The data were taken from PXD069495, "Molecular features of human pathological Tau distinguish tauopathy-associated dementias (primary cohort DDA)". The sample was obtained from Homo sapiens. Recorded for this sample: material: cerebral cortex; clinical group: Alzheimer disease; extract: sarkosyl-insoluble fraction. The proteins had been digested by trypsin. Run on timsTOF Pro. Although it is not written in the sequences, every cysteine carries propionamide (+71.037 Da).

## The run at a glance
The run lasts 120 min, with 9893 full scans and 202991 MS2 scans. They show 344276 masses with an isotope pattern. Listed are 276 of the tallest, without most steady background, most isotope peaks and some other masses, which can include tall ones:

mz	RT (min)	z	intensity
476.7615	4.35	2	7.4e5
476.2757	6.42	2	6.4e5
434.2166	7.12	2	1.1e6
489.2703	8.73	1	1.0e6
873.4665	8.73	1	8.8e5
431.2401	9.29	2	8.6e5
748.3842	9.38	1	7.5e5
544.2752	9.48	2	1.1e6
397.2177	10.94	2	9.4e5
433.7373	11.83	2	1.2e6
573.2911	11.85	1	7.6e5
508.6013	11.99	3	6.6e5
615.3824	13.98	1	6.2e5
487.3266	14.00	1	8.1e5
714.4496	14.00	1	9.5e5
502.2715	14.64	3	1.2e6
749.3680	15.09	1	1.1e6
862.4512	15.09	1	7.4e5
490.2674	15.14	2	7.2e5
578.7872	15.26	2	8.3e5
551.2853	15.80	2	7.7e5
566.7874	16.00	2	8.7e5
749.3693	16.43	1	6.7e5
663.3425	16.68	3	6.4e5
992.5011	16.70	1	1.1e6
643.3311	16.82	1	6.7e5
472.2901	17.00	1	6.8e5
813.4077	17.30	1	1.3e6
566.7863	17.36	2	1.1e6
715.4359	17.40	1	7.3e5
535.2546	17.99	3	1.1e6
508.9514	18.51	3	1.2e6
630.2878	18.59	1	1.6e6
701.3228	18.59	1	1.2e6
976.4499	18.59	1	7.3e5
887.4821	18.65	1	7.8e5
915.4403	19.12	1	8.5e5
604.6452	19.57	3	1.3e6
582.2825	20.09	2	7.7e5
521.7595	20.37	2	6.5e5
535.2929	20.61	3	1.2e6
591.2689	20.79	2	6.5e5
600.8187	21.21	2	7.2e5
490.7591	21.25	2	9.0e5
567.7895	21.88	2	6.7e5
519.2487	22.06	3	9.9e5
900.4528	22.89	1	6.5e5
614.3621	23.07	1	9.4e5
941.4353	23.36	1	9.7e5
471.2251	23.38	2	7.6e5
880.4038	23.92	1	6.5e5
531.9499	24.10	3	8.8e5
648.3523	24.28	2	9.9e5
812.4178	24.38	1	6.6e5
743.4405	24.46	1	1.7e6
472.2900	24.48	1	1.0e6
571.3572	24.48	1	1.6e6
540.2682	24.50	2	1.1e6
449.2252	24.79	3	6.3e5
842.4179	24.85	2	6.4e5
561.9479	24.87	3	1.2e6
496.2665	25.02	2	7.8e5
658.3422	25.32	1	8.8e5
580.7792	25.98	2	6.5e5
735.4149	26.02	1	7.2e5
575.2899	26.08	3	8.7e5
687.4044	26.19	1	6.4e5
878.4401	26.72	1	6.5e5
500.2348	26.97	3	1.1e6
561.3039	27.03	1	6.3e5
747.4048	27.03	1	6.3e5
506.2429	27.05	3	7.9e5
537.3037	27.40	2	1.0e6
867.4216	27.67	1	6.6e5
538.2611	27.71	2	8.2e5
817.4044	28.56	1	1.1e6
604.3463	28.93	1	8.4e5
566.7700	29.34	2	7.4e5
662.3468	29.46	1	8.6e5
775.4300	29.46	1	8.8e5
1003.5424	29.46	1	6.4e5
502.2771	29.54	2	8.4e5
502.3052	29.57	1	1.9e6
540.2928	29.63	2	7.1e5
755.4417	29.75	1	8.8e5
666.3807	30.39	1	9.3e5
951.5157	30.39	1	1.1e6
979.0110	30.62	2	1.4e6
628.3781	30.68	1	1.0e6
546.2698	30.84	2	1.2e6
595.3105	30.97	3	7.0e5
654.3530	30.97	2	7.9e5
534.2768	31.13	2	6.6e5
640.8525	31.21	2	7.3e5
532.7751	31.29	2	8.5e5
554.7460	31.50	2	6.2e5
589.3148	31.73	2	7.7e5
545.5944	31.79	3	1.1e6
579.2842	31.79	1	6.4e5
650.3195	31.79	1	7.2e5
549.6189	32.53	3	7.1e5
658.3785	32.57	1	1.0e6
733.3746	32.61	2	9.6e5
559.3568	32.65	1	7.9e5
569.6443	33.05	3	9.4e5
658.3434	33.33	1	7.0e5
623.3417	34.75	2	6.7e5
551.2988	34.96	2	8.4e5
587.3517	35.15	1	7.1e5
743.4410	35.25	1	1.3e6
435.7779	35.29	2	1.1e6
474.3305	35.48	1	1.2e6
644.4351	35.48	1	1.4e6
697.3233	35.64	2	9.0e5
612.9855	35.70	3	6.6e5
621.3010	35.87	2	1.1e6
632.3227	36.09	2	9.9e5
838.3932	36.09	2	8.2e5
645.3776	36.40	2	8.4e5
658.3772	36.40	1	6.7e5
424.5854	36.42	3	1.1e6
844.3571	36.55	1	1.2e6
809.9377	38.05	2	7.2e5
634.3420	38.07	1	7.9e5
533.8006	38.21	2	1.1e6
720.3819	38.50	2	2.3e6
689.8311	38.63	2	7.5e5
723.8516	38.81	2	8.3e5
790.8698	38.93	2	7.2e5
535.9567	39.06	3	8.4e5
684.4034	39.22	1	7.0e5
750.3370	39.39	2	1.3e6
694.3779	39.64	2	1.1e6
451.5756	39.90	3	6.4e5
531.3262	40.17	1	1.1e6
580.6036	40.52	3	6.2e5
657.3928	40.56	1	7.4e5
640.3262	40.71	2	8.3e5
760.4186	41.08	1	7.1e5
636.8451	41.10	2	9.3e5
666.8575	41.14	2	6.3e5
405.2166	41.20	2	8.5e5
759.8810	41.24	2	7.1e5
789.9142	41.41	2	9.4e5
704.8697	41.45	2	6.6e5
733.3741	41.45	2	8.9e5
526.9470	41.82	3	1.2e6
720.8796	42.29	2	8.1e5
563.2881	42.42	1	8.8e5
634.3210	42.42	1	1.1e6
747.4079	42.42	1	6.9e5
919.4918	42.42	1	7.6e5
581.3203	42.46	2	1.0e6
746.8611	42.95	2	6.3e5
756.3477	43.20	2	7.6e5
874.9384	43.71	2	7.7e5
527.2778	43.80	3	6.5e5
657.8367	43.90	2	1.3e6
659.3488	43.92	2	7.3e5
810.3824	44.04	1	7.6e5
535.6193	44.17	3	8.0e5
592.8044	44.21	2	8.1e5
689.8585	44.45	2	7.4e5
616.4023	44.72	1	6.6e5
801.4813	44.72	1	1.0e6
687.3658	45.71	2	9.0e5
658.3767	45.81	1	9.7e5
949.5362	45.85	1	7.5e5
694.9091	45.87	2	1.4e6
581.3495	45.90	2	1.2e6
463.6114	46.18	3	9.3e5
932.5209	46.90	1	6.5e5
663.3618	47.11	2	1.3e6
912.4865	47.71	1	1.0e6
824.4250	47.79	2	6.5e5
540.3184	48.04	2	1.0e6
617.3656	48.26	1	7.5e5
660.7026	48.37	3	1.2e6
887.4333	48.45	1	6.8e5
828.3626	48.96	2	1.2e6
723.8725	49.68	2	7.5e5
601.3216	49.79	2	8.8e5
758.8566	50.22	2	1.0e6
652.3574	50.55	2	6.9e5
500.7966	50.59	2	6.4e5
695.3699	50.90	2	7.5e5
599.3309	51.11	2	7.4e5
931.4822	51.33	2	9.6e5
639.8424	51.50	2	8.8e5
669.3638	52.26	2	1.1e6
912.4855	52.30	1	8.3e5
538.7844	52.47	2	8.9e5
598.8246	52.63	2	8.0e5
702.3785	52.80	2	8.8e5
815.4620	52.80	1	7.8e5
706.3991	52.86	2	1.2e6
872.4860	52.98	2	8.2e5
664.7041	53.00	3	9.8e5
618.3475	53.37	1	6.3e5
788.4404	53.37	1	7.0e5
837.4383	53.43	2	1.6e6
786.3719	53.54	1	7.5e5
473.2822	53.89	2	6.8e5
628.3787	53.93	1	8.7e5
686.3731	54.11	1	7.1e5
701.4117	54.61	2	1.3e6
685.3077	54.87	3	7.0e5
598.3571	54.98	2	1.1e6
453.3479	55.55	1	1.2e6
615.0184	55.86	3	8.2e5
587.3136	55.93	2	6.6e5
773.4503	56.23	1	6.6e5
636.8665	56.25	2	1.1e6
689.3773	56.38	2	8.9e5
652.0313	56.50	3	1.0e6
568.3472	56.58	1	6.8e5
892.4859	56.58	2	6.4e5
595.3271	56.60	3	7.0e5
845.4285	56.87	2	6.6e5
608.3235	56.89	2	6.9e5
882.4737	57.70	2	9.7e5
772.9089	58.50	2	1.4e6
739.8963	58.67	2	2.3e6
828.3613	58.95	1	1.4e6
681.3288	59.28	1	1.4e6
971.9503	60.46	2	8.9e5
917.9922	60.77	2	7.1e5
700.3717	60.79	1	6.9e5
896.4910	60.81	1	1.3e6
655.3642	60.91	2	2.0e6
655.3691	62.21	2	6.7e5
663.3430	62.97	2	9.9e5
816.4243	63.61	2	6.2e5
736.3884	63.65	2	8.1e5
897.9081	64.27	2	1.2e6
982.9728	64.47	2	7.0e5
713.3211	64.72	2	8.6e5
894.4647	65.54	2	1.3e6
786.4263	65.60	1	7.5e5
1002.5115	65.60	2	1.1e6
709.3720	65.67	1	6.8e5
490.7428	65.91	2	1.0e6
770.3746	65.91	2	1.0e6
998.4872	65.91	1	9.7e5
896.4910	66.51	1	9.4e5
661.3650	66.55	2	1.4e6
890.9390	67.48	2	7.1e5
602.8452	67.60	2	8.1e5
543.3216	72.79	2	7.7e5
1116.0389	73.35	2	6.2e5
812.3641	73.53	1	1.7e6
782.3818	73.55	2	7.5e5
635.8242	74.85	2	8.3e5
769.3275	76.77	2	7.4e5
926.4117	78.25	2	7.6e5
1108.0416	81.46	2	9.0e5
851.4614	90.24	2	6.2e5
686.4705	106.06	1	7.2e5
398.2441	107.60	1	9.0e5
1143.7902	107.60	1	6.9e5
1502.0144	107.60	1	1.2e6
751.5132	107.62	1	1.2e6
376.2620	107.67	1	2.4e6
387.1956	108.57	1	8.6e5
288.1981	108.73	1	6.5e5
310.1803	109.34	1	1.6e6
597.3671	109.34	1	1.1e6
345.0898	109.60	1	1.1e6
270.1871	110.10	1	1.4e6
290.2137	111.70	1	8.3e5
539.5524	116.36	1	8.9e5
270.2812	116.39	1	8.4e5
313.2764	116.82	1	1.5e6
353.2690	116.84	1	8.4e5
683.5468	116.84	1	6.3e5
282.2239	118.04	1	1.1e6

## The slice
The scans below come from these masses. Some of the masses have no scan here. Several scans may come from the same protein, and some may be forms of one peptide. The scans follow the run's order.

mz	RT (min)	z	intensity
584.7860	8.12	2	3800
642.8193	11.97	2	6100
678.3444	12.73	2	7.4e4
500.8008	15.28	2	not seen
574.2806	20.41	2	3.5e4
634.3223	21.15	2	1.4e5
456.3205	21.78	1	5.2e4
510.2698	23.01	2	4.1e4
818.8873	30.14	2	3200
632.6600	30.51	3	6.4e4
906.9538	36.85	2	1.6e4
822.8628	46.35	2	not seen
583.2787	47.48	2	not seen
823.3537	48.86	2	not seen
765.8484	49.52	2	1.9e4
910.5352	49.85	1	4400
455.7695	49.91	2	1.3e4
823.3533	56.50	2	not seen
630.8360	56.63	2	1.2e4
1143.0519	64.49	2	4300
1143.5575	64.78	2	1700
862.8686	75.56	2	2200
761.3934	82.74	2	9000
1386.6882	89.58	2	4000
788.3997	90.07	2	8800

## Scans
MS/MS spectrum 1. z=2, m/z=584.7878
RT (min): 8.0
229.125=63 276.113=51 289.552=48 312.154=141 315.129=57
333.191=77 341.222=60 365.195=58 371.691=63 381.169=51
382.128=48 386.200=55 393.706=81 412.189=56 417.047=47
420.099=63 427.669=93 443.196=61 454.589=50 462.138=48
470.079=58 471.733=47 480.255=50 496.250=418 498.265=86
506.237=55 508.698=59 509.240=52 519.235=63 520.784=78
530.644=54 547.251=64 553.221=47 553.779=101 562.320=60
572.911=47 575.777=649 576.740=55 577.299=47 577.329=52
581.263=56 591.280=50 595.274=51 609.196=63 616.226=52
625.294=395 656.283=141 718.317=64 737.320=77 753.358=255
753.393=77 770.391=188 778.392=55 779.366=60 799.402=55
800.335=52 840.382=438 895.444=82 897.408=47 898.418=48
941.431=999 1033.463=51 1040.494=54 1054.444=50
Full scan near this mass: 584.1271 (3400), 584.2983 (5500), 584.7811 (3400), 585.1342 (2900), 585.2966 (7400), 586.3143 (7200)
Explained peaks: 333.19: y3 +SAR; 496.25: y4 +Y; 625.29: y5 +E; 753.36: y6 +Q; 840.38: y7 +S; 941.43: y8 +T; 1040.49: y9 +V; 312.15: b3-NH3; 656.28: b6-NH3; 575.78: prec-H2O^2+
Peptide: QVTSQEYSAR
Estimated confidence: very strong, 99%

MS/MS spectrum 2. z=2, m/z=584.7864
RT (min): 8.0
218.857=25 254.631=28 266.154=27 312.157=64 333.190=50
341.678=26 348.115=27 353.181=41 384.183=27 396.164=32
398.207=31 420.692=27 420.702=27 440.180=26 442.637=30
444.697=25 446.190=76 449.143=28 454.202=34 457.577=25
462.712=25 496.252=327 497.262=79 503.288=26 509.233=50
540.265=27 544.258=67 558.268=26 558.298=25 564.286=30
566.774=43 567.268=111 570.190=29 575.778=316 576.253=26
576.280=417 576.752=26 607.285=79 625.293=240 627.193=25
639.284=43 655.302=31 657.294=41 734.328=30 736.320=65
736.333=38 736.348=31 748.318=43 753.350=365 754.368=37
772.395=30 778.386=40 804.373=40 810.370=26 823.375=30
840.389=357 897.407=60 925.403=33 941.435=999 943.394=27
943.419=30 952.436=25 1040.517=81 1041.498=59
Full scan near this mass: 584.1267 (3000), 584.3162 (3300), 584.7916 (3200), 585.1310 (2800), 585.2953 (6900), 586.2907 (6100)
Same precursor as scan 1 and at about the same time. The peaks in common include scan 1's y3, y4, y5, y6, y7, y8 and y9.
Explained peaks: 333.19: y3 +SAR; 496.25: y4 +Y; 625.29: y5 +E; 753.35: y6 +Q; 840.39: y7 +S; 420.69: y7^2+; 941.44: y8 +T; 1040.52: y9 +V; 607.29: y5-H2O; 736.32: y6-NH3; 462.71: y8-NH3^2+; 312.16: b3-NH3; 398.21: b4-H2O; 655.30: b6-H2O; 575.78: prec-H2O^2+; 576.28: prec-NH3^2+; 446.19: int. TSQE
Peptide: QVTSQEYSAR
Estimated confidence: very strong, 99%

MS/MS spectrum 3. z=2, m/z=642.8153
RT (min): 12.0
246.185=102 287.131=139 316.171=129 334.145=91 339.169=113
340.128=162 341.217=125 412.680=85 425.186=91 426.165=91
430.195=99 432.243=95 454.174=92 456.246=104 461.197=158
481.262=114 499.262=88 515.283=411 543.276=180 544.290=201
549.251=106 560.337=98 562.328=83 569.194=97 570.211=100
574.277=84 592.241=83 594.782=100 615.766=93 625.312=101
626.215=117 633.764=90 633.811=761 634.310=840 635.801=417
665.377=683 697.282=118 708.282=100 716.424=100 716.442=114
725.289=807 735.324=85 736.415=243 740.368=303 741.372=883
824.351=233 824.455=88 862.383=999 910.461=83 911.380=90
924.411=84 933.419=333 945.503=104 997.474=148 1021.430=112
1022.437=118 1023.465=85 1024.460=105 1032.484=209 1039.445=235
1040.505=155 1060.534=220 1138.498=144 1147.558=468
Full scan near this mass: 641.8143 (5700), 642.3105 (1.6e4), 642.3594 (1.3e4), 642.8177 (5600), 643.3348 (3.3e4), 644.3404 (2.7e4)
Explained peaks: 246.19: y2 +VK; 560.34: y5 +VSQ; 716.42: y7 +GV; 945.50: y10 +GGD; 1060.53: y11 +D; 1147.56: y12 +S; 574.28: y12^2+; 340.13: b3 +HSD; 454.17: b5 +GG; 569.19: b6 +D; 626.22: b7 +G; 725.29: b8 +V; 824.35: b9 +V; 412.68: b9^2+; 911.38: b10 +S; 1039.45: b11 +Q; 1138.50: b12 +V; 1021.43: b11-H2O; 1022.44: b11-NH3; 633.81: prec-H2O^2+; 634.31: prec-NH3^2+
Peptide: HSDGGDGVVSQVK
Estimated confidence: very strong, 99%

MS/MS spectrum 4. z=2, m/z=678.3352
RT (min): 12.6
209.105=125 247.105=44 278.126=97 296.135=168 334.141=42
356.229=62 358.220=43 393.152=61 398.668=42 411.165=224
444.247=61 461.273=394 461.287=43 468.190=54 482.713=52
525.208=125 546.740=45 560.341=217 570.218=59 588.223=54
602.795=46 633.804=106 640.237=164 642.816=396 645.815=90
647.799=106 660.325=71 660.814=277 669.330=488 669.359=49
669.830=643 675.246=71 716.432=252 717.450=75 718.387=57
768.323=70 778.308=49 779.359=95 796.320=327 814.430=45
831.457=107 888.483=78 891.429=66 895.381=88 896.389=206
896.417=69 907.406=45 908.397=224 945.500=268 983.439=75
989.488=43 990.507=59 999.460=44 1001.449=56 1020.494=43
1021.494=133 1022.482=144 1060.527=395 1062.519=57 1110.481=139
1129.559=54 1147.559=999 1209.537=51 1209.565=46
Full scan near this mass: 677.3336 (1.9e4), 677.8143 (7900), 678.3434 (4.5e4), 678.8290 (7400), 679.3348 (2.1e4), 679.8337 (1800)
Against scan 3, the neutral mass is about 71.04 Da heavier. Shared peaks include that scan's y5, y7, y10, y11 and y12. Shifted by that mass: that scan's b3 to 411.17 (b4 here), b5 to 525.21 (b6 here), b6 to 640.24 (b7 here), b8 to 796.32 (b9 here), b9 to 895.38 (b10 here).
Explained peaks: 461.27: y4; 560.34: y5 +V; 716.43: y7 +GV; 831.46: y8 +D; 888.48: y9 +G; 945.50: y10 +G; 1060.53: y11 +D; 1147.56: y12 +S; 642.82: y13^2+ +H; 209.11: b2 +AH; 296.14: b3 +S; 411.17: b4 +D; 468.19: b5 +G; 525.21: b6 +G; 640.24: b7 +D; 796.32: b9 +GV; 398.67: b9^2+; 895.38: b10 +V; 1110.48: b12 +SQ; 1209.54: b13 +V; 356.23: y3-H2O; 444.25: y4-NH3; 814.43: y8-NH3; 1129.56: y12-H2O; 633.80: y13-H2O^2+; 278.13: b3-H2O; 393.15: b4-H2O; 778.31: b9-H2O; 482.71: b11-H2O^2+; 546.74: b12-H2O^2+; 669.33: prec-H2O^2+; 669.83: prec-NH3^2+
Peptide: AHSDGGDGVVSQVK
Estimated confidence: very strong, 99%

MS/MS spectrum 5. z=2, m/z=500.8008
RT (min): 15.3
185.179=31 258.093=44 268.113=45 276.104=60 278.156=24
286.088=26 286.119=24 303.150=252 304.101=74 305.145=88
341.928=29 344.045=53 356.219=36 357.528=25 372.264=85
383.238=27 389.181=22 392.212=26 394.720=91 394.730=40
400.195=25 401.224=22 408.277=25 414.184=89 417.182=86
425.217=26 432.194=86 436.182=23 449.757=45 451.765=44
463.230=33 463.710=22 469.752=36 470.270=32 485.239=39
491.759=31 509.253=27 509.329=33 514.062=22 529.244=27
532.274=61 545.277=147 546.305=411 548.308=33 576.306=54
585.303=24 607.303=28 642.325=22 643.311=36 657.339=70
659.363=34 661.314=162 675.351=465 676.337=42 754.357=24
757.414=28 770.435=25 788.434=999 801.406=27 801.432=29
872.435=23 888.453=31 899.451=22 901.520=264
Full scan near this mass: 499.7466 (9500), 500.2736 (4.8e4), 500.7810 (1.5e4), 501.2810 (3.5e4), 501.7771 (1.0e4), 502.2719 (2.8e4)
Explained peaks: 372.26: y3 +KPK; 546.31: y4 +C; 675.35: y5 +E; 788.43: y6 +I; 394.72: y6^2+; 901.52: y7 +I; 657.34: y5-H2O; 303.15: int. CK; 356.22: int. IIE; 417.18: int. IEC; 432.19: int. ECK; 529.24: int. ECKP; 545.28: int. IECK
Peptide: VIIECKPK
Estimated confidence: very strong, 99%

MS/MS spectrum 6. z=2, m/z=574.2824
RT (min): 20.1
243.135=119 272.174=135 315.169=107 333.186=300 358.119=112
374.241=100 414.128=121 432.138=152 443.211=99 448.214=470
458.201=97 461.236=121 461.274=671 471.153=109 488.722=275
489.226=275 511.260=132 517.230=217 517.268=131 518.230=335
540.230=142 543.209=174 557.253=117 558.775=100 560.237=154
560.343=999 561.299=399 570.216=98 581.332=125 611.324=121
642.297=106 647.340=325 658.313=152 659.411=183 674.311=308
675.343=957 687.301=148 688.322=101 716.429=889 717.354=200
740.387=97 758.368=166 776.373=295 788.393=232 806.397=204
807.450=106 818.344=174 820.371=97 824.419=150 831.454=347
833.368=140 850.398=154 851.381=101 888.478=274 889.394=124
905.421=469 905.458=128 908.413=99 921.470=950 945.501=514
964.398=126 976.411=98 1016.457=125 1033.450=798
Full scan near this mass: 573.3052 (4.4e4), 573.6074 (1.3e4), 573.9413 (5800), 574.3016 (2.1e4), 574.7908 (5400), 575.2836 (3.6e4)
Compared with scan 3, this peptide measures about 137.07 Da lighter. Shared peaks include scan 3's y5, y7 and y10. Moved by the same mass: that scan's b6 to 432.14 (b5 here), b9 to 687.30 (b8 here).
Explained peaks: 374.24: y3 +QVK; 461.27: y4 +S; 560.34: y5 +V; 659.41: y6 +V; 716.43: y7 +G; 831.45: y8 +D; 888.48: y9 +G; 945.50: y10 +G; 432.14: b5; 687.30: b8 +GVV; 414.13: b5-H2O; 471.15: b6-H2O; 570.22: b7-H2O; 315.17: int. VSQ
Peptide: SDGGDGVVSQVK
Estimated confidence: very strong, 99%

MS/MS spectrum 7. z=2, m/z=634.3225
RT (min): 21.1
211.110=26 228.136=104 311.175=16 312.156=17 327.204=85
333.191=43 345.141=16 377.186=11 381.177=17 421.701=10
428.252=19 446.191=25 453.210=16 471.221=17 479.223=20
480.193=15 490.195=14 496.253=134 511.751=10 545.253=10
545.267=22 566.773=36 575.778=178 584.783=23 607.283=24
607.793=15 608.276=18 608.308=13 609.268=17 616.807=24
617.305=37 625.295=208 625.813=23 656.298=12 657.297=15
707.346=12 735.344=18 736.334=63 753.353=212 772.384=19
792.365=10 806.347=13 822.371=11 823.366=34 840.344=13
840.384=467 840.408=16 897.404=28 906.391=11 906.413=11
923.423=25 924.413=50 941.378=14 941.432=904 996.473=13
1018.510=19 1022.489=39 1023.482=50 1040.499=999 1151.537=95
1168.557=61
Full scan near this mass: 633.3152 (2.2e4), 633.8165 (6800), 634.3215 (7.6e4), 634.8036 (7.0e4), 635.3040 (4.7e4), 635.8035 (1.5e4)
Compared with scan 1, this peptide measures about 99.07 Da heavier. Shared peaks include scan 1's y3, y4, y5, y6, y7, y8 and y9.
Explained peaks: 333.19: y3 +SAR; 496.25: y4 +Y; 625.30: y5 +E; 753.35: y6 +Q; 377.19: y6^2+; 840.38: y7 +S; 941.43: y8 +T; 471.22: y8^2+; 1040.50: y9 +V; 1168.56: y10 +Q; 584.78: y10^2+; 228.14: b2 +VQ; 327.20: b3 +V; 428.25: b4 +T; 772.38: b7 +SQE; 1022.49: b9 +YS; 479.22: y4-NH3; 607.28: y5-H2O; 608.28: y5-NH3; 735.34: y6-H2O; 736.33: y6-NH3; 822.37: y7-H2O; 823.37: y7-NH3; 923.42: y8-H2O; 924.41: y8-NH3; 1023.48: y9-NH3; 511.75: y9-H2O^2+; 1151.54: y10-NH3; 575.78: y10-H2O^2+; 211.11: b2-NH3; 625.81: prec-NH3^2+; 345.14: int. SQE; 446.19: int. TSQE
Peptide: VQVTSQEYSAR
Estimated confidence: very strong, 99%

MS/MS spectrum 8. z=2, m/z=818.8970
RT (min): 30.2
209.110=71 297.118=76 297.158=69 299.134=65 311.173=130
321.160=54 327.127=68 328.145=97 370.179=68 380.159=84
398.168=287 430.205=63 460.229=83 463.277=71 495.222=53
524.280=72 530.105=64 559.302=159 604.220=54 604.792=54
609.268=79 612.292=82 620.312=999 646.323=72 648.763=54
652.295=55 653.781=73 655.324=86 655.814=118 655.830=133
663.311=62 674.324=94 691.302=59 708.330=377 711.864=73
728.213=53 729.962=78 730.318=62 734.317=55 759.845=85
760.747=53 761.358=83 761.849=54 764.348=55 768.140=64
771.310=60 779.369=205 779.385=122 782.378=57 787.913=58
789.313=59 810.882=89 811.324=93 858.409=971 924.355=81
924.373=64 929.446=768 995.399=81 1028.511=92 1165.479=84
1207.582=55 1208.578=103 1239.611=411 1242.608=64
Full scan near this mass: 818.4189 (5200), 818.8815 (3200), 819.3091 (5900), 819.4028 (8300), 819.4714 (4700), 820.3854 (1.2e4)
Explained peaks: 460.23: y6; 559.30: y7 +V; 674.32: y8 +D; 761.36: y9 +S; 858.41: y10 +P; 929.45: y11 +A; 1028.51: y12 +V; 1239.61: y14 +PN; 620.31: y14^2+; 655.83: y15^2+ +A; 327.13: b4; 398.17: b5 +A; 495.22: b6 +P; 609.27: b7 +N; 708.33: b8 +V; 779.37: b9 +A; 380.16: b5-H2O; 691.30: b8-NH3; 299.13: a4; 297.16: int. GAAP; 311.17: int. PNV
Peptide: T[-18.0106]DGAAPNVAPSDVGGGGGR
Estimated confidence: weak, 55%
Other candidates: TD[-18.0106]GAAPNVAPSDVGGGGGR (very weak, 35%)
Same sequence; the site is what is uncertain.

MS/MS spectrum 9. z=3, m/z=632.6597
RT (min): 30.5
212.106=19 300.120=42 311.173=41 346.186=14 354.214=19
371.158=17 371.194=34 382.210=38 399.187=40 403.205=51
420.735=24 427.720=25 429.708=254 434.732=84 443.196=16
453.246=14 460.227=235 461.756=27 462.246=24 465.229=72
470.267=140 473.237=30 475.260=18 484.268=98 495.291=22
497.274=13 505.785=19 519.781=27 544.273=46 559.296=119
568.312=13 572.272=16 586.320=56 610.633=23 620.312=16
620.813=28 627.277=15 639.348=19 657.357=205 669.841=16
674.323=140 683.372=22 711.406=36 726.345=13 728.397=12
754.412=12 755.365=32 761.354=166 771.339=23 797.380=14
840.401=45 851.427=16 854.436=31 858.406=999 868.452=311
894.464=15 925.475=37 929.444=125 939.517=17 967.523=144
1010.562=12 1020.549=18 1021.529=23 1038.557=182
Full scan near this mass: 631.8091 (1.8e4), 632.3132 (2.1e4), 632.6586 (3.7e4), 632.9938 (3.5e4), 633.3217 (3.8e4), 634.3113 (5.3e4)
Explained peaks: 346.19: y4; 403.21: y5 +G; 460.23: y6 +G; 559.30: y7 +V; 674.32: y8 +D; 761.35: y9 +S; 858.41: y10 +P; 429.71: y10^2+; 929.44: y11 +A; 465.23: y11^2+; 620.31: y14^2+ +PNV; 586.32: b6; 657.36: b7 +A; 754.41: b8 +P; 868.45: b9 +N; 434.73: b9^2+; 967.52: b10 +V; 484.27: b10^2+; 1038.56: b11 +A; 519.78: b11^2+; 568.31: b12^2+ +P; 443.20: y6-NH3; 840.40: y10-H2O; 497.27: b5-H2O; 639.35: b7-H2O; 851.43: b9-NH3; 475.26: b10-H2O^2+; 1020.55: b11-H2O; 1021.53: b11-NH3; 1010.56: a11; 300.12: int. PSD; 311.17: int. PNV; 371.16: int. APSD; 382.21: int. APNV; 399.19: int. PSDV
Peptide: IKTDGAAPNVAPSDVGGGGGR
Estimated confidence: very strong, 99%

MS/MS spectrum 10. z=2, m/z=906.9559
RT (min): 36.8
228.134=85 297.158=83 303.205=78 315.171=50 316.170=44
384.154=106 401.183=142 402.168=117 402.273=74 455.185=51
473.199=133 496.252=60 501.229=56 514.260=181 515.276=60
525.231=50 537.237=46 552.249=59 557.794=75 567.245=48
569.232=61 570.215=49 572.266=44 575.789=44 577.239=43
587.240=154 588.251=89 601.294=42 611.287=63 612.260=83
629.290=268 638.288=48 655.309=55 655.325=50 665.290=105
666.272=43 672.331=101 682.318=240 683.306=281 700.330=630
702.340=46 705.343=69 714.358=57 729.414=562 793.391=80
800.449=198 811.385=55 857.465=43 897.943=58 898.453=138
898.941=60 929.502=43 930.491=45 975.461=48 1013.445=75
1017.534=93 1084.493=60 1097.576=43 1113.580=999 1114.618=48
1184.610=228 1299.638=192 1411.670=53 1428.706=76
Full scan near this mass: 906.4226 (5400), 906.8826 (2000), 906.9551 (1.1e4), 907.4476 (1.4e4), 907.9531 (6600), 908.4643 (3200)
Explained peaks: 303.21: y3 +GVK; 402.27: y4 +V; 729.41: y7 +PTE; 800.45: y8 +A; 929.50: y9 +E; 1113.58: y11 +PS; 1184.61: y12 +A; 1299.64: y13 +D; 714.36: y14^2+ +Q; 793.39: y16^2+ +SA; 228.13: b2 +IN; 315.17: b3 +S; 514.26: b5 +AQ; 629.29: b6 +D; 700.33: b7 +A; 1013.45: b10 +PSE; 1084.49: b11 +A; 705.34: y14-H2O^2+; 297.16: b3-H2O; 496.25: b5-H2O; 611.29: b6-H2O; 612.26: b6-NH3; 682.32: b7-H2O; 683.31: b7-NH3; 601.29: a6; 672.33: a7; 897.94: prec-H2O^2+; 898.45: prec-NH3^2+
Peptide: INSAQDAPSEAPTEVGVK
Estimated confidence: very strong, 99%

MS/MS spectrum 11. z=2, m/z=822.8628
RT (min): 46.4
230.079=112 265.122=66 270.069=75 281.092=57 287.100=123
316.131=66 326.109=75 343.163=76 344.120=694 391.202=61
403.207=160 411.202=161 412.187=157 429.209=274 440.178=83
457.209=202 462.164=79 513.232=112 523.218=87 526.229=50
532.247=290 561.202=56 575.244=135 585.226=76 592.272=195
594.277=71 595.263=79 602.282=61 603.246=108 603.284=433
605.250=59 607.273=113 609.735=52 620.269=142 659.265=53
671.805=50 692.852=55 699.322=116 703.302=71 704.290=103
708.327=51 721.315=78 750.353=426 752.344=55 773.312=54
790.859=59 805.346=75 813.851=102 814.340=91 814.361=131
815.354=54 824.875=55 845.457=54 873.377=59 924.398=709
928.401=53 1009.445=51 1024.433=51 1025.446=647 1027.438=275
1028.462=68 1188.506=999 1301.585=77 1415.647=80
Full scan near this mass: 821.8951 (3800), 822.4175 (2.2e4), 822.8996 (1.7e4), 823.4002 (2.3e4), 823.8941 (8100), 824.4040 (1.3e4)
Explained peaks: 403.21: y3 +NNR; 532.25: y4 +E; 603.28: y5 +A; 750.35: y6 +F; 924.40: y7 +C; 1025.45: y8 +T; 513.23: y8^2+; 1188.51: y9 +Y; 1301.59: y10 +I; 1415.65: y12 +GG; 708.33: y12^2+; 230.08: b2 +ND; 287.10: b3 +G; 344.12: b4 +G; 457.21: b5 +I; 620.27: b6 +Y; 721.32: b7 +T; 699.32: y12-H2O^2+; 270.07: b3-NH3; 326.11: b4-H2O; 440.18: b5-NH3; 603.25: b6-NH3; 703.30: b7-H2O; 704.29: b7-NH3; 1024.43: b9-H2O; 429.21: a5; 592.27: a6; 813.85: prec-H2O^2+; 814.34: prec-NH3^2+; 343.16: int. DGGI
Peptide: NDGGIYTCFAENNR
Estimated confidence: very strong, 99%

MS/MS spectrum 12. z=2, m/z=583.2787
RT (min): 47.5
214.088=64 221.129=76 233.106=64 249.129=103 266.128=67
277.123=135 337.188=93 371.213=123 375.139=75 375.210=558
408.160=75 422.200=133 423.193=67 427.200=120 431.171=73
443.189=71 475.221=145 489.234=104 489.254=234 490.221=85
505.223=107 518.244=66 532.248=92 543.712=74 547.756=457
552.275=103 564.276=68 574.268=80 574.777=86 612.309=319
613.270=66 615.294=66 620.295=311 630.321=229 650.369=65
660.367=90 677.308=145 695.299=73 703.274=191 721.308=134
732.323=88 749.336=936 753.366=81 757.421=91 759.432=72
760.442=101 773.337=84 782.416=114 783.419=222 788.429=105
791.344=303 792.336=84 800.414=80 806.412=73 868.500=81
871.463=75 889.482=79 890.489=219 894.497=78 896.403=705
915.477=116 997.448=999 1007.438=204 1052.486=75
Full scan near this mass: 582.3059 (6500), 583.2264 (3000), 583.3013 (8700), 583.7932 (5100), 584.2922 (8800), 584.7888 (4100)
Explained peaks: 375.21: y3 +PMK; 489.25: y4 +N; 620.30: y5 +M; 749.34: y6 +E; 896.40: y7 +F; 997.45: y8 +T; 547.76: y9^2+ +P; 677.31: b6; 791.34: b7 +N; 732.32: y6-NH3; 490.22: y8-H2O^2+; 773.34: b7-H2O; 574.27: prec-H2O^2+; 408.16: int. FEM; 475.22: int. PTFE
Peptide: APTFEMNPMK
Estimated confidence: very strong, 99%

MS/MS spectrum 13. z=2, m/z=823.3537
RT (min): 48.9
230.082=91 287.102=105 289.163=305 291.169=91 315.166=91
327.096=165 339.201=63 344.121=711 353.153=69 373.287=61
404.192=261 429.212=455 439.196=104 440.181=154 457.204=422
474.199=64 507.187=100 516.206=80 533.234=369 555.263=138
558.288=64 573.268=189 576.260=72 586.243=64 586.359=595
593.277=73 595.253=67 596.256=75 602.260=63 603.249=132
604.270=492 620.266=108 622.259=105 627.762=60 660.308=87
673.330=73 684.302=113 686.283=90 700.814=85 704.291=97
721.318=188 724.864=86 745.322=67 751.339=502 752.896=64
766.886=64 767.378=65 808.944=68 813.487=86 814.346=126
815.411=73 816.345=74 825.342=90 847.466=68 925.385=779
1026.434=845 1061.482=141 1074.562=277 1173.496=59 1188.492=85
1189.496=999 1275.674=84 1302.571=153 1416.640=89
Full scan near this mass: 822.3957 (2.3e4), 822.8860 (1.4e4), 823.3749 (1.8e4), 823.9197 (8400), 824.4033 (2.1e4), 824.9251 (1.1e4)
Compared with scan 11, the neutral mass is about 0.98 Da heavier. Shared peaks include that scan's b3, b4, b5, b6 and b7. Shifted by that mass: that scan's y3 to 404.19, y4 to 533.23, y5 to 604.27, y6 to 751.34, y7 to 925.39.
Explained peaks: 289.16: y2 +NR; 404.19: y3 +N[+0.9840]; 533.23: y4 +E; 604.27: y5 +A; 751.34: y6 +F; 925.39: y7 +C; 1026.43: y8 +T; 1189.50: y9 +Y; 595.25: y9^2+; 1302.57: y10 +I; 1416.64: y12 +GG; 287.10: b3 +NDG; 344.12: b4 +G; 457.20: b5 +I; 620.27: b6 +Y; 721.32: b7 +T; 516.21: y4-NH3; 586.24: y9-H2O^2+; 327.10: b4-NH3; 439.20: b5-H2O; 440.18: b5-NH3; 602.26: b6-H2O; 603.25: b6-NH3; 704.29: b7-NH3; 429.21: a5; 814.35: prec-H2O^2+
Peptide: NDGGIYTCFAEN[+0.9840]NR
Estimated confidence: strong, 85%
Other candidates: NDGGIYTCFAENN[+0.9840]R (very weak, 10%)
Same sequence; the site is what is uncertain.

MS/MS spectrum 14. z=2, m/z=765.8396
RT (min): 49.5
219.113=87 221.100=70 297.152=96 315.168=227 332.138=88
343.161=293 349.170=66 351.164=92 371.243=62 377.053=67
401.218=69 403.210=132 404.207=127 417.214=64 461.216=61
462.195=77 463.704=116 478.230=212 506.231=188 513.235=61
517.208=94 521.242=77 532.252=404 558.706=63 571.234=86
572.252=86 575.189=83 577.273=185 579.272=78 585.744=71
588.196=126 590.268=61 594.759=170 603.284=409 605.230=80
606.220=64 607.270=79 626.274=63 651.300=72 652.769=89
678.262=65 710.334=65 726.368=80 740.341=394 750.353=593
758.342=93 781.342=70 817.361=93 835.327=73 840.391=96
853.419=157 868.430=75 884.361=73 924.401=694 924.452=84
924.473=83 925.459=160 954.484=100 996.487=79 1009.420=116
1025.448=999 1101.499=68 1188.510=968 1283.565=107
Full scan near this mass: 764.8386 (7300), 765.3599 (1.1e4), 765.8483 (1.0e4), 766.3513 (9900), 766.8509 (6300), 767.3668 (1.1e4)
Against scan 11, this peptide measures about 114.05 Da lighter. The peaks in common include scan 11's y3, y4, y5, y6, y7, y8 and y9. Moved by the same mass, divided by the ion's charge: scan 11's b5 to 343.16 (b4 here), b6 to 506.23 (b5 here), b7 to 607.27 (b6 here), y12^2+ to 651.30 (y10^2+ here).
Explained peaks: 403.21: y3 +NNR; 532.25: y4 +E; 603.28: y5 +A; 750.35: y6 +F; 924.40: y7 +C; 1025.45: y8 +T; 1188.51: y9 +Y; 594.76: y9^2+; 651.30: y10^2+ +I; 343.16: b4; 506.23: b5 +Y; 607.27: b6 +T; 315.17: a4; 478.23: a5; 219.11: int. FA; 462.20: int. FAEN
Peptide: DGGIYTCFAENNR
Estimated confidence: very strong, 99%

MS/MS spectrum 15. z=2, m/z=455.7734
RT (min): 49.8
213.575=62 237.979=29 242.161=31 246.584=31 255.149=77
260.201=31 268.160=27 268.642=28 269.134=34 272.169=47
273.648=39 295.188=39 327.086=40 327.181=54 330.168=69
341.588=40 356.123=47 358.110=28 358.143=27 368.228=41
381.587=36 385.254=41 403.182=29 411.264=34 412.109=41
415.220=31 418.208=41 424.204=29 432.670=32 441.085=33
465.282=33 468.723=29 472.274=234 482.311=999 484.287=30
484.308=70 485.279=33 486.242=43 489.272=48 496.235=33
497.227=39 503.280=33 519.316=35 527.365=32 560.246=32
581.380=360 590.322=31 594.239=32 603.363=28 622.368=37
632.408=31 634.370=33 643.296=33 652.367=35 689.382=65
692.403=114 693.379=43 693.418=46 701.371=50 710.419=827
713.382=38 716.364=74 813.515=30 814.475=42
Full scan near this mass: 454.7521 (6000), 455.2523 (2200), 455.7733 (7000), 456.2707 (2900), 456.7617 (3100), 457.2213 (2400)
Explained peaks: 272.17: y2 +PR; 385.25: y3 +I; 482.31: y4 +P; 581.38: y5 +V; 710.42: y6 +E; 330.17: b3 +SIE; 255.15: y2-NH3; 368.23: y3-NH3; 465.28: y4-NH3; 692.40: y6-H2O
Peptide: SIEVPIPR
Estimated confidence: very strong, 99%

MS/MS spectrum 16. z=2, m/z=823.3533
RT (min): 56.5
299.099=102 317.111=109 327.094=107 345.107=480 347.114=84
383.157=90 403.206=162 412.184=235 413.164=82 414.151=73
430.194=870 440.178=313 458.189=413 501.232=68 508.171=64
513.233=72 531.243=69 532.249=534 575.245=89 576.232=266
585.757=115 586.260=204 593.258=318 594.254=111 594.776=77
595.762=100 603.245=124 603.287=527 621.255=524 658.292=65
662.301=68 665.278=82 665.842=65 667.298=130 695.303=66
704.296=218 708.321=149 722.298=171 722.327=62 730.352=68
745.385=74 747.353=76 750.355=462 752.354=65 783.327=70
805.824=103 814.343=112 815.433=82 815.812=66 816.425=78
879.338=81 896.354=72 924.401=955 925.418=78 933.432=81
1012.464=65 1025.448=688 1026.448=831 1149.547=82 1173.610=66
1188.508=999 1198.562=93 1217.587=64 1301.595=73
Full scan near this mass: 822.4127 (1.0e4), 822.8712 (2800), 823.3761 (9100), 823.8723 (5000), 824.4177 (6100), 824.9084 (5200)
Compared with scan 11, the neutral mass is about 0.98 Da heavier. Shared peaks include that scan's y5, y6, y7, y8, y8^2+, y9, y10 and y12^2+. Moved by the same mass: that scan's b4 to 345.11, b5 to 458.19, b6 to 621.26, b7 to 722.30.
Explained peaks: 403.21: y3 +NNR; 532.25: y4 +E; 603.29: y5 +A; 750.36: y6 +F; 924.40: y7 +C; 1025.45: y8 +T; 513.23: y8^2+; 1188.51: y9 +Y; 1301.60: y10 +I; 708.32: y12^2+ +GG; 345.11: b4; 458.19: b5 +I; 621.26: b6 +Y; 722.30: b7 +T; 896.35: b8 +C; 586.26: y5-NH3; 585.76: y9-H2O^2+; 327.09: b4-H2O; 440.18: b5-H2O; 603.25: b6-H2O; 704.30: b7-H2O; 317.11: a4; 430.19: a5; 593.26: a6; 814.34: prec-H2O^2+; 1026.45: y8 isotope
Peptide: N[+0.9840]DGGIYTCFAENNR
Estimated confidence: very strong, 99%

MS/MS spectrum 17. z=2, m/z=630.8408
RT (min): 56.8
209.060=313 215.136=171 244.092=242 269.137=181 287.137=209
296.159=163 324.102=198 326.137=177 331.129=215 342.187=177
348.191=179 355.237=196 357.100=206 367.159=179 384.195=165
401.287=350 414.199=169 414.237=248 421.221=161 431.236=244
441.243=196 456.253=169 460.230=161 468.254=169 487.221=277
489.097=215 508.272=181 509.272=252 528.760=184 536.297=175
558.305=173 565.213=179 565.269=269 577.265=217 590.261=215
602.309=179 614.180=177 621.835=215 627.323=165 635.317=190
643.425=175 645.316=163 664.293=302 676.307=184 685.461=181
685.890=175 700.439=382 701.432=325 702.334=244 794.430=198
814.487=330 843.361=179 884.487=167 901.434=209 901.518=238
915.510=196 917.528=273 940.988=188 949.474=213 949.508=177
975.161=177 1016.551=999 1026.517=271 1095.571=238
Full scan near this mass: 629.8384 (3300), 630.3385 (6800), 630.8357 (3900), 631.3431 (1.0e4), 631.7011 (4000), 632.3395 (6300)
Explained peaks: 401.29: y3 +LIR; 643.43: y5 +EL; 700.44: y6 +G; 814.49: y7 +N; 901.52: y8 +S; 1016.55: y9 +D; 884.49: y8-NH3; 843.36: b8-NH3; 621.84: prec-H2O^2+
Peptide: MLDSNGELLIR
Estimated confidence: very strong, 99%

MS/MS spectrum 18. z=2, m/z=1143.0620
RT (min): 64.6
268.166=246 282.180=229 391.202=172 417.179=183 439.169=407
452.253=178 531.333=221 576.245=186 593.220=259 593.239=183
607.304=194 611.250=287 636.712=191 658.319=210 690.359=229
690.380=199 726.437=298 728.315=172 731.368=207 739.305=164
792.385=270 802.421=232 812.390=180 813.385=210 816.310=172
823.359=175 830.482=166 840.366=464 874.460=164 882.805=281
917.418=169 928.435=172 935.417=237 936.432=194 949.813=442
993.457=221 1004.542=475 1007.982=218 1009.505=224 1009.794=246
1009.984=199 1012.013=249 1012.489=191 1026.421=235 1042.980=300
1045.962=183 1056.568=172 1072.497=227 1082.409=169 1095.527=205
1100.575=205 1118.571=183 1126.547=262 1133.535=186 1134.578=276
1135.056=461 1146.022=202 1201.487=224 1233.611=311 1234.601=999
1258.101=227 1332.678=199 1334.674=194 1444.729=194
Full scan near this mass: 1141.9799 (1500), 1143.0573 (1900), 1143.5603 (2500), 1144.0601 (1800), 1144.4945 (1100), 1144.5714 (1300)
Explained peaks: 830.48: y8; 1004.54: y10 +SS; 1118.57: y11 +N; 1233.61: y12 +D; 1332.68: y13 +V; 439.17: b3 +YTC; 611.25: b5 +TA; 739.31: b6 +Q; 840.37: b7 +T; 1100.58: y11-H2O; 658.32: y13-NH3^2+; 593.24: b5-H2O; 935.42: b8-H2O; 936.43: b8-NH3
Peptide: YTCTAQTIVDNSSASADLVVR
Estimated confidence: strong, 90%

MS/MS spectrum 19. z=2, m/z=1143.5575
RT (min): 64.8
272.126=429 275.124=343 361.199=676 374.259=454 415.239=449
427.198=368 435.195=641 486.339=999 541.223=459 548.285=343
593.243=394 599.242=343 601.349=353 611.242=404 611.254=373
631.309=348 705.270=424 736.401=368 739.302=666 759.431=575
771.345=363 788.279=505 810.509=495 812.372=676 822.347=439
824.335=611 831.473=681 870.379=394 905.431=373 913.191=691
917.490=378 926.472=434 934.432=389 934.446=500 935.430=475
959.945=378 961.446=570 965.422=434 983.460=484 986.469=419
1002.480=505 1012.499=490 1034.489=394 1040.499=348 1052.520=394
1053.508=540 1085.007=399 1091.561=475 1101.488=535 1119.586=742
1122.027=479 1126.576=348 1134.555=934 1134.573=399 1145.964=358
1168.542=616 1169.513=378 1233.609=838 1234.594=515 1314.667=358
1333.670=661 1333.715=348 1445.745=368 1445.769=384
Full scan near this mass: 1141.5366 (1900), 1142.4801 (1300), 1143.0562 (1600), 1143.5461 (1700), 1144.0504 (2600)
Explained peaks: 486.34: y4; 759.43: y7 +SAD; 917.49: y9 +SA; 1119.59: y11 +N[+0.9840]S; 1234.59: y12 +D; 1333.67: y13 +V; 611.25: b5; 739.30: b6 +Q; 1052.52: b9 +TIV; 1002.48: y19-H2O^2+; 1053.51: y20-NH3^2+; 593.24: b5-H2O; 822.35: b7-H2O; 935.43: b8-H2O; 1034.49: b9-H2O; 1134.56: prec-H2O^2+
Peptide: YTCTAQTIVDN[+0.9840]SSASADLVVR
Estimated confidence: very weak, 30%

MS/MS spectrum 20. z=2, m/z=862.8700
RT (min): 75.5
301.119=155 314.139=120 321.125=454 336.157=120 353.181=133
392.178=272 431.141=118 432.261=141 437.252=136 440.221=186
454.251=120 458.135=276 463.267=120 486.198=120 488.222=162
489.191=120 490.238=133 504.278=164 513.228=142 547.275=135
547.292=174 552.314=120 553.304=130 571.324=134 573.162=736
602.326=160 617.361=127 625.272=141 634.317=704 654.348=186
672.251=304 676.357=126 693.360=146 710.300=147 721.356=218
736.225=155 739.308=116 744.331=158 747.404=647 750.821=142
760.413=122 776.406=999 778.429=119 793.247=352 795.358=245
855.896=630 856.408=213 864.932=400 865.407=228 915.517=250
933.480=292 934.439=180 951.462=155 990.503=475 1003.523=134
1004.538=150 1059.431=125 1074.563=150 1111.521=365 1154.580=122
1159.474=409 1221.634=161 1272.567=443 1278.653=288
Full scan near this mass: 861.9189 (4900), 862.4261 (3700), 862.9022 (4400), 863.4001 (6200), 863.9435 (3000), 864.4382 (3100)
Explained peaks: 321.13: y2 +QC; 672.25: y5 +GMY; 392.18: b3 +LYD; 721.36: b6-H2O
Peptide: LYDVTFENAGMYQC
Estimated confidence: weak, 60%

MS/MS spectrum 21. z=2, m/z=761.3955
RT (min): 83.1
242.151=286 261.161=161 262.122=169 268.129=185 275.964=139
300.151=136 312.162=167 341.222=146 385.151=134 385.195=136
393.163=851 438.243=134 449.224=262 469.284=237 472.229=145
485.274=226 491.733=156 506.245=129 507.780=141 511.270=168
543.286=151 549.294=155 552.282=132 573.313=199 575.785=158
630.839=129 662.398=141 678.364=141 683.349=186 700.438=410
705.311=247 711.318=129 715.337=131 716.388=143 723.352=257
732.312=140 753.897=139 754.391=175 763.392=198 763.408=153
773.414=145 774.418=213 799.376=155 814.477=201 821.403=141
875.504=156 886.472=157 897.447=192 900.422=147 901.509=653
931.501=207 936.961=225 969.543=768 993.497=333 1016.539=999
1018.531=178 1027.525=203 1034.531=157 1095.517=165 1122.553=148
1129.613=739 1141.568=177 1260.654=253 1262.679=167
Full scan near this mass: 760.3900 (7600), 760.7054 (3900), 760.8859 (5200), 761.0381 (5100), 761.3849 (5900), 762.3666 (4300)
Compared with scan 17, this peptide measures about 261.11 Da heavier. The peaks in common include that scan's y6, y7, y8 and y9.
Explained peaks: 700.44: y6; 814.48: y7 +N; 901.51: y8 +S; 1016.54: y9 +D; 1129.61: y10 +L; 1260.65: y11 +M; 630.84: y11^2+; 262.12: b2 +NF; 393.16: b3 +M; 506.25: b4 +L
Peptide: NFMLDSNGELLIR
Estimated confidence: very strong, 99%

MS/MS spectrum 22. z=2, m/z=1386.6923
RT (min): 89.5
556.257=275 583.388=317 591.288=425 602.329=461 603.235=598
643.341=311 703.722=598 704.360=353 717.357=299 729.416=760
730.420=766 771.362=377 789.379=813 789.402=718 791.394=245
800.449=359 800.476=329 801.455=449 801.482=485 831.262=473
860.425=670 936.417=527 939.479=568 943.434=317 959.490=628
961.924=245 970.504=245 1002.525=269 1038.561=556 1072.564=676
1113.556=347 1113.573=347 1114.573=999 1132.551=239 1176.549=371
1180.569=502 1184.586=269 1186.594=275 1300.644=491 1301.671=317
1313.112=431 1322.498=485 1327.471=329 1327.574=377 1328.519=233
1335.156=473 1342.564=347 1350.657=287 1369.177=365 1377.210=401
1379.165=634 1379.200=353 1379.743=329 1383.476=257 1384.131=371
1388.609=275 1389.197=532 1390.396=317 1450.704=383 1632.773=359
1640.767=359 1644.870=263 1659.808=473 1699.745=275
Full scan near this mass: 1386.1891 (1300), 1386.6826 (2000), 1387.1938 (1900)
Explained peaks: 729.42: y7; 800.45: y8 +A; 1113.57: y11 +PSE; 789.38: b8; 860.43: b9 +A; 959.49: b10 +V; 1072.56: b11 +I; 1186.59: b12 +N; 771.36: b8-H2O; 1640.77: b17-H2O; 1377.21: prec-H2O^2+; 730.42: y7 isotope; 801.46: y8 isotope; 1114.57: y11 isotope
Peptide: GDGPYSLVAVINSAQDAPSEAPTEVGVK selected as M+1
Estimated confidence: weak, 40%
Other candidates: GDGPYSLVAVINSAQ[+0.9840]DAPSEAPTEVGVK (very weak, 20%); GDGPYSLVAVIN[+0.9840]SAQDAPSEAPTEVGVK (very weak, 10%)

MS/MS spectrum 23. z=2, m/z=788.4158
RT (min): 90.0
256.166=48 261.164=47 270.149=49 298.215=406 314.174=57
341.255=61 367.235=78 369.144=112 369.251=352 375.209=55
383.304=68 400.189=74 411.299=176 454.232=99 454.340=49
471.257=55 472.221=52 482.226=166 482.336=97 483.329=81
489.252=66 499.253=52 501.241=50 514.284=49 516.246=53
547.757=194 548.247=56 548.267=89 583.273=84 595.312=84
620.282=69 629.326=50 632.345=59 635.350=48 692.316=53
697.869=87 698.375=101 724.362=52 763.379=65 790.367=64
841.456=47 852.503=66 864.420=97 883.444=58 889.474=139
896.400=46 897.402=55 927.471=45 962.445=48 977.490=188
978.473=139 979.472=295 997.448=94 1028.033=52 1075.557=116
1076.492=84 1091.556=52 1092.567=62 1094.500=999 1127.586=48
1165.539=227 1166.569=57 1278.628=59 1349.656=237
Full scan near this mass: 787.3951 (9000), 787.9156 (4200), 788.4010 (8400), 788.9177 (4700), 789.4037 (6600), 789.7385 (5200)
Against scan 12, this peptide measures about 410.27 Da heavier. Shared peaks include that scan's y3, y4, y5, y7, y8 and y9^2+.
Explained peaks: 375.21: y3 +PMK; 489.25: y4 +N; 620.28: y5 +M; 896.40: y7 +FE; 997.45: y8 +T; 1094.50: y9 +P; 547.76: y9^2+; 1165.54: y10 +A; 583.27: y10^2+; 1278.63: y11 +L; 1349.66: y12 +A; 298.22: b3 +ILA; 411.30: b4 +L; 482.34: b5 +A; 472.22: y4-NH3; 1076.49: y9-H2O; 383.30: a4; 454.34: a5; 256.17: int. ALA; 369.25: int. LALA
Peptide: ILALAPTFEMNPMK
Estimated confidence: very strong, 99%

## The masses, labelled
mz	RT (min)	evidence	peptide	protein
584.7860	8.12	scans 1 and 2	QVTSQEYSAR	CNTN1
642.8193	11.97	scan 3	HSDGGDGVVSQVK	CNTN1
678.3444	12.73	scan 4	AHSDGGDGVVSQVK	CNTN1
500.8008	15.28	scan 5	VIIECKPK	CNTN1
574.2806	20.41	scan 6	SDGGDGVVSQVK	CNTN1
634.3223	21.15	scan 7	VQVTSQEYSAR	CNTN1
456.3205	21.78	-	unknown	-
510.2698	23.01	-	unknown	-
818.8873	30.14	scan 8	T[-18.0106]DGAAPNVAPSDVGGGGGR (site uncertain)	CNTN1
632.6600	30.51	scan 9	IKTDGAAPNVAPSDVGGGGGR	CNTN1
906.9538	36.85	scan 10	INSAQDAPSEAPTEVGVK	CNTN1
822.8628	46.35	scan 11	NDGGIYTCFAENNR	CNTN1
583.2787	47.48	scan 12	APTFEMNPMK	CNTN1
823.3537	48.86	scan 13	NDGGIYTCFAEN[+0.9840]NR (site uncertain)	CNTN1
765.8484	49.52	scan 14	DGGIYTCFAENNR	CNTN1
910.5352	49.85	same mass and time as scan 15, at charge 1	SIEVPIPR	CNTN1
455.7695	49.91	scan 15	SIEVPIPR	CNTN1
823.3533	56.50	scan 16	N[+0.9840]DGGIYTCFAENNR	CNTN1
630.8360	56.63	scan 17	MLDSNGELLIR	CNTN1
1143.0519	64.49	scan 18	YTCTAQTIVDNSSASADLVVR	CNTN1
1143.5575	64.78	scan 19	YTCTAQTIVDN[+0.9840]SSASADLVVR (only a guess)	CNTN1, if the peptide is right
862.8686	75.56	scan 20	LYDVTFENAGMYQC (uncertain)	CNTN1, if the peptide is right
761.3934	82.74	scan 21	NFMLDSNGELLIR	CNTN1
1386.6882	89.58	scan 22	GDGPYSLVAVINSAQDAPSEAPTEVGVK selected as M+1 (only a guess)	CNTN1, if the peptide is right
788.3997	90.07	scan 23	ILALAPTFEMNPMK	CNTN1

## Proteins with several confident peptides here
- Scans 1, 2, 3, 4, 5, 6, 7, 8, 9, 10, 11, 12, 13, 14, 15, 16, 17, 18, 21 and 23: 17 peptides of Contactin-1 (CNTN1, Q12860). These scans cover residues 408-421, 432-439, 477-490, 559-571, 581-601, 699-719, 801-818, 857-867, 961-968 and 978-991 of its 1018 residues. Scans 19, 20 and 22 may belong here too.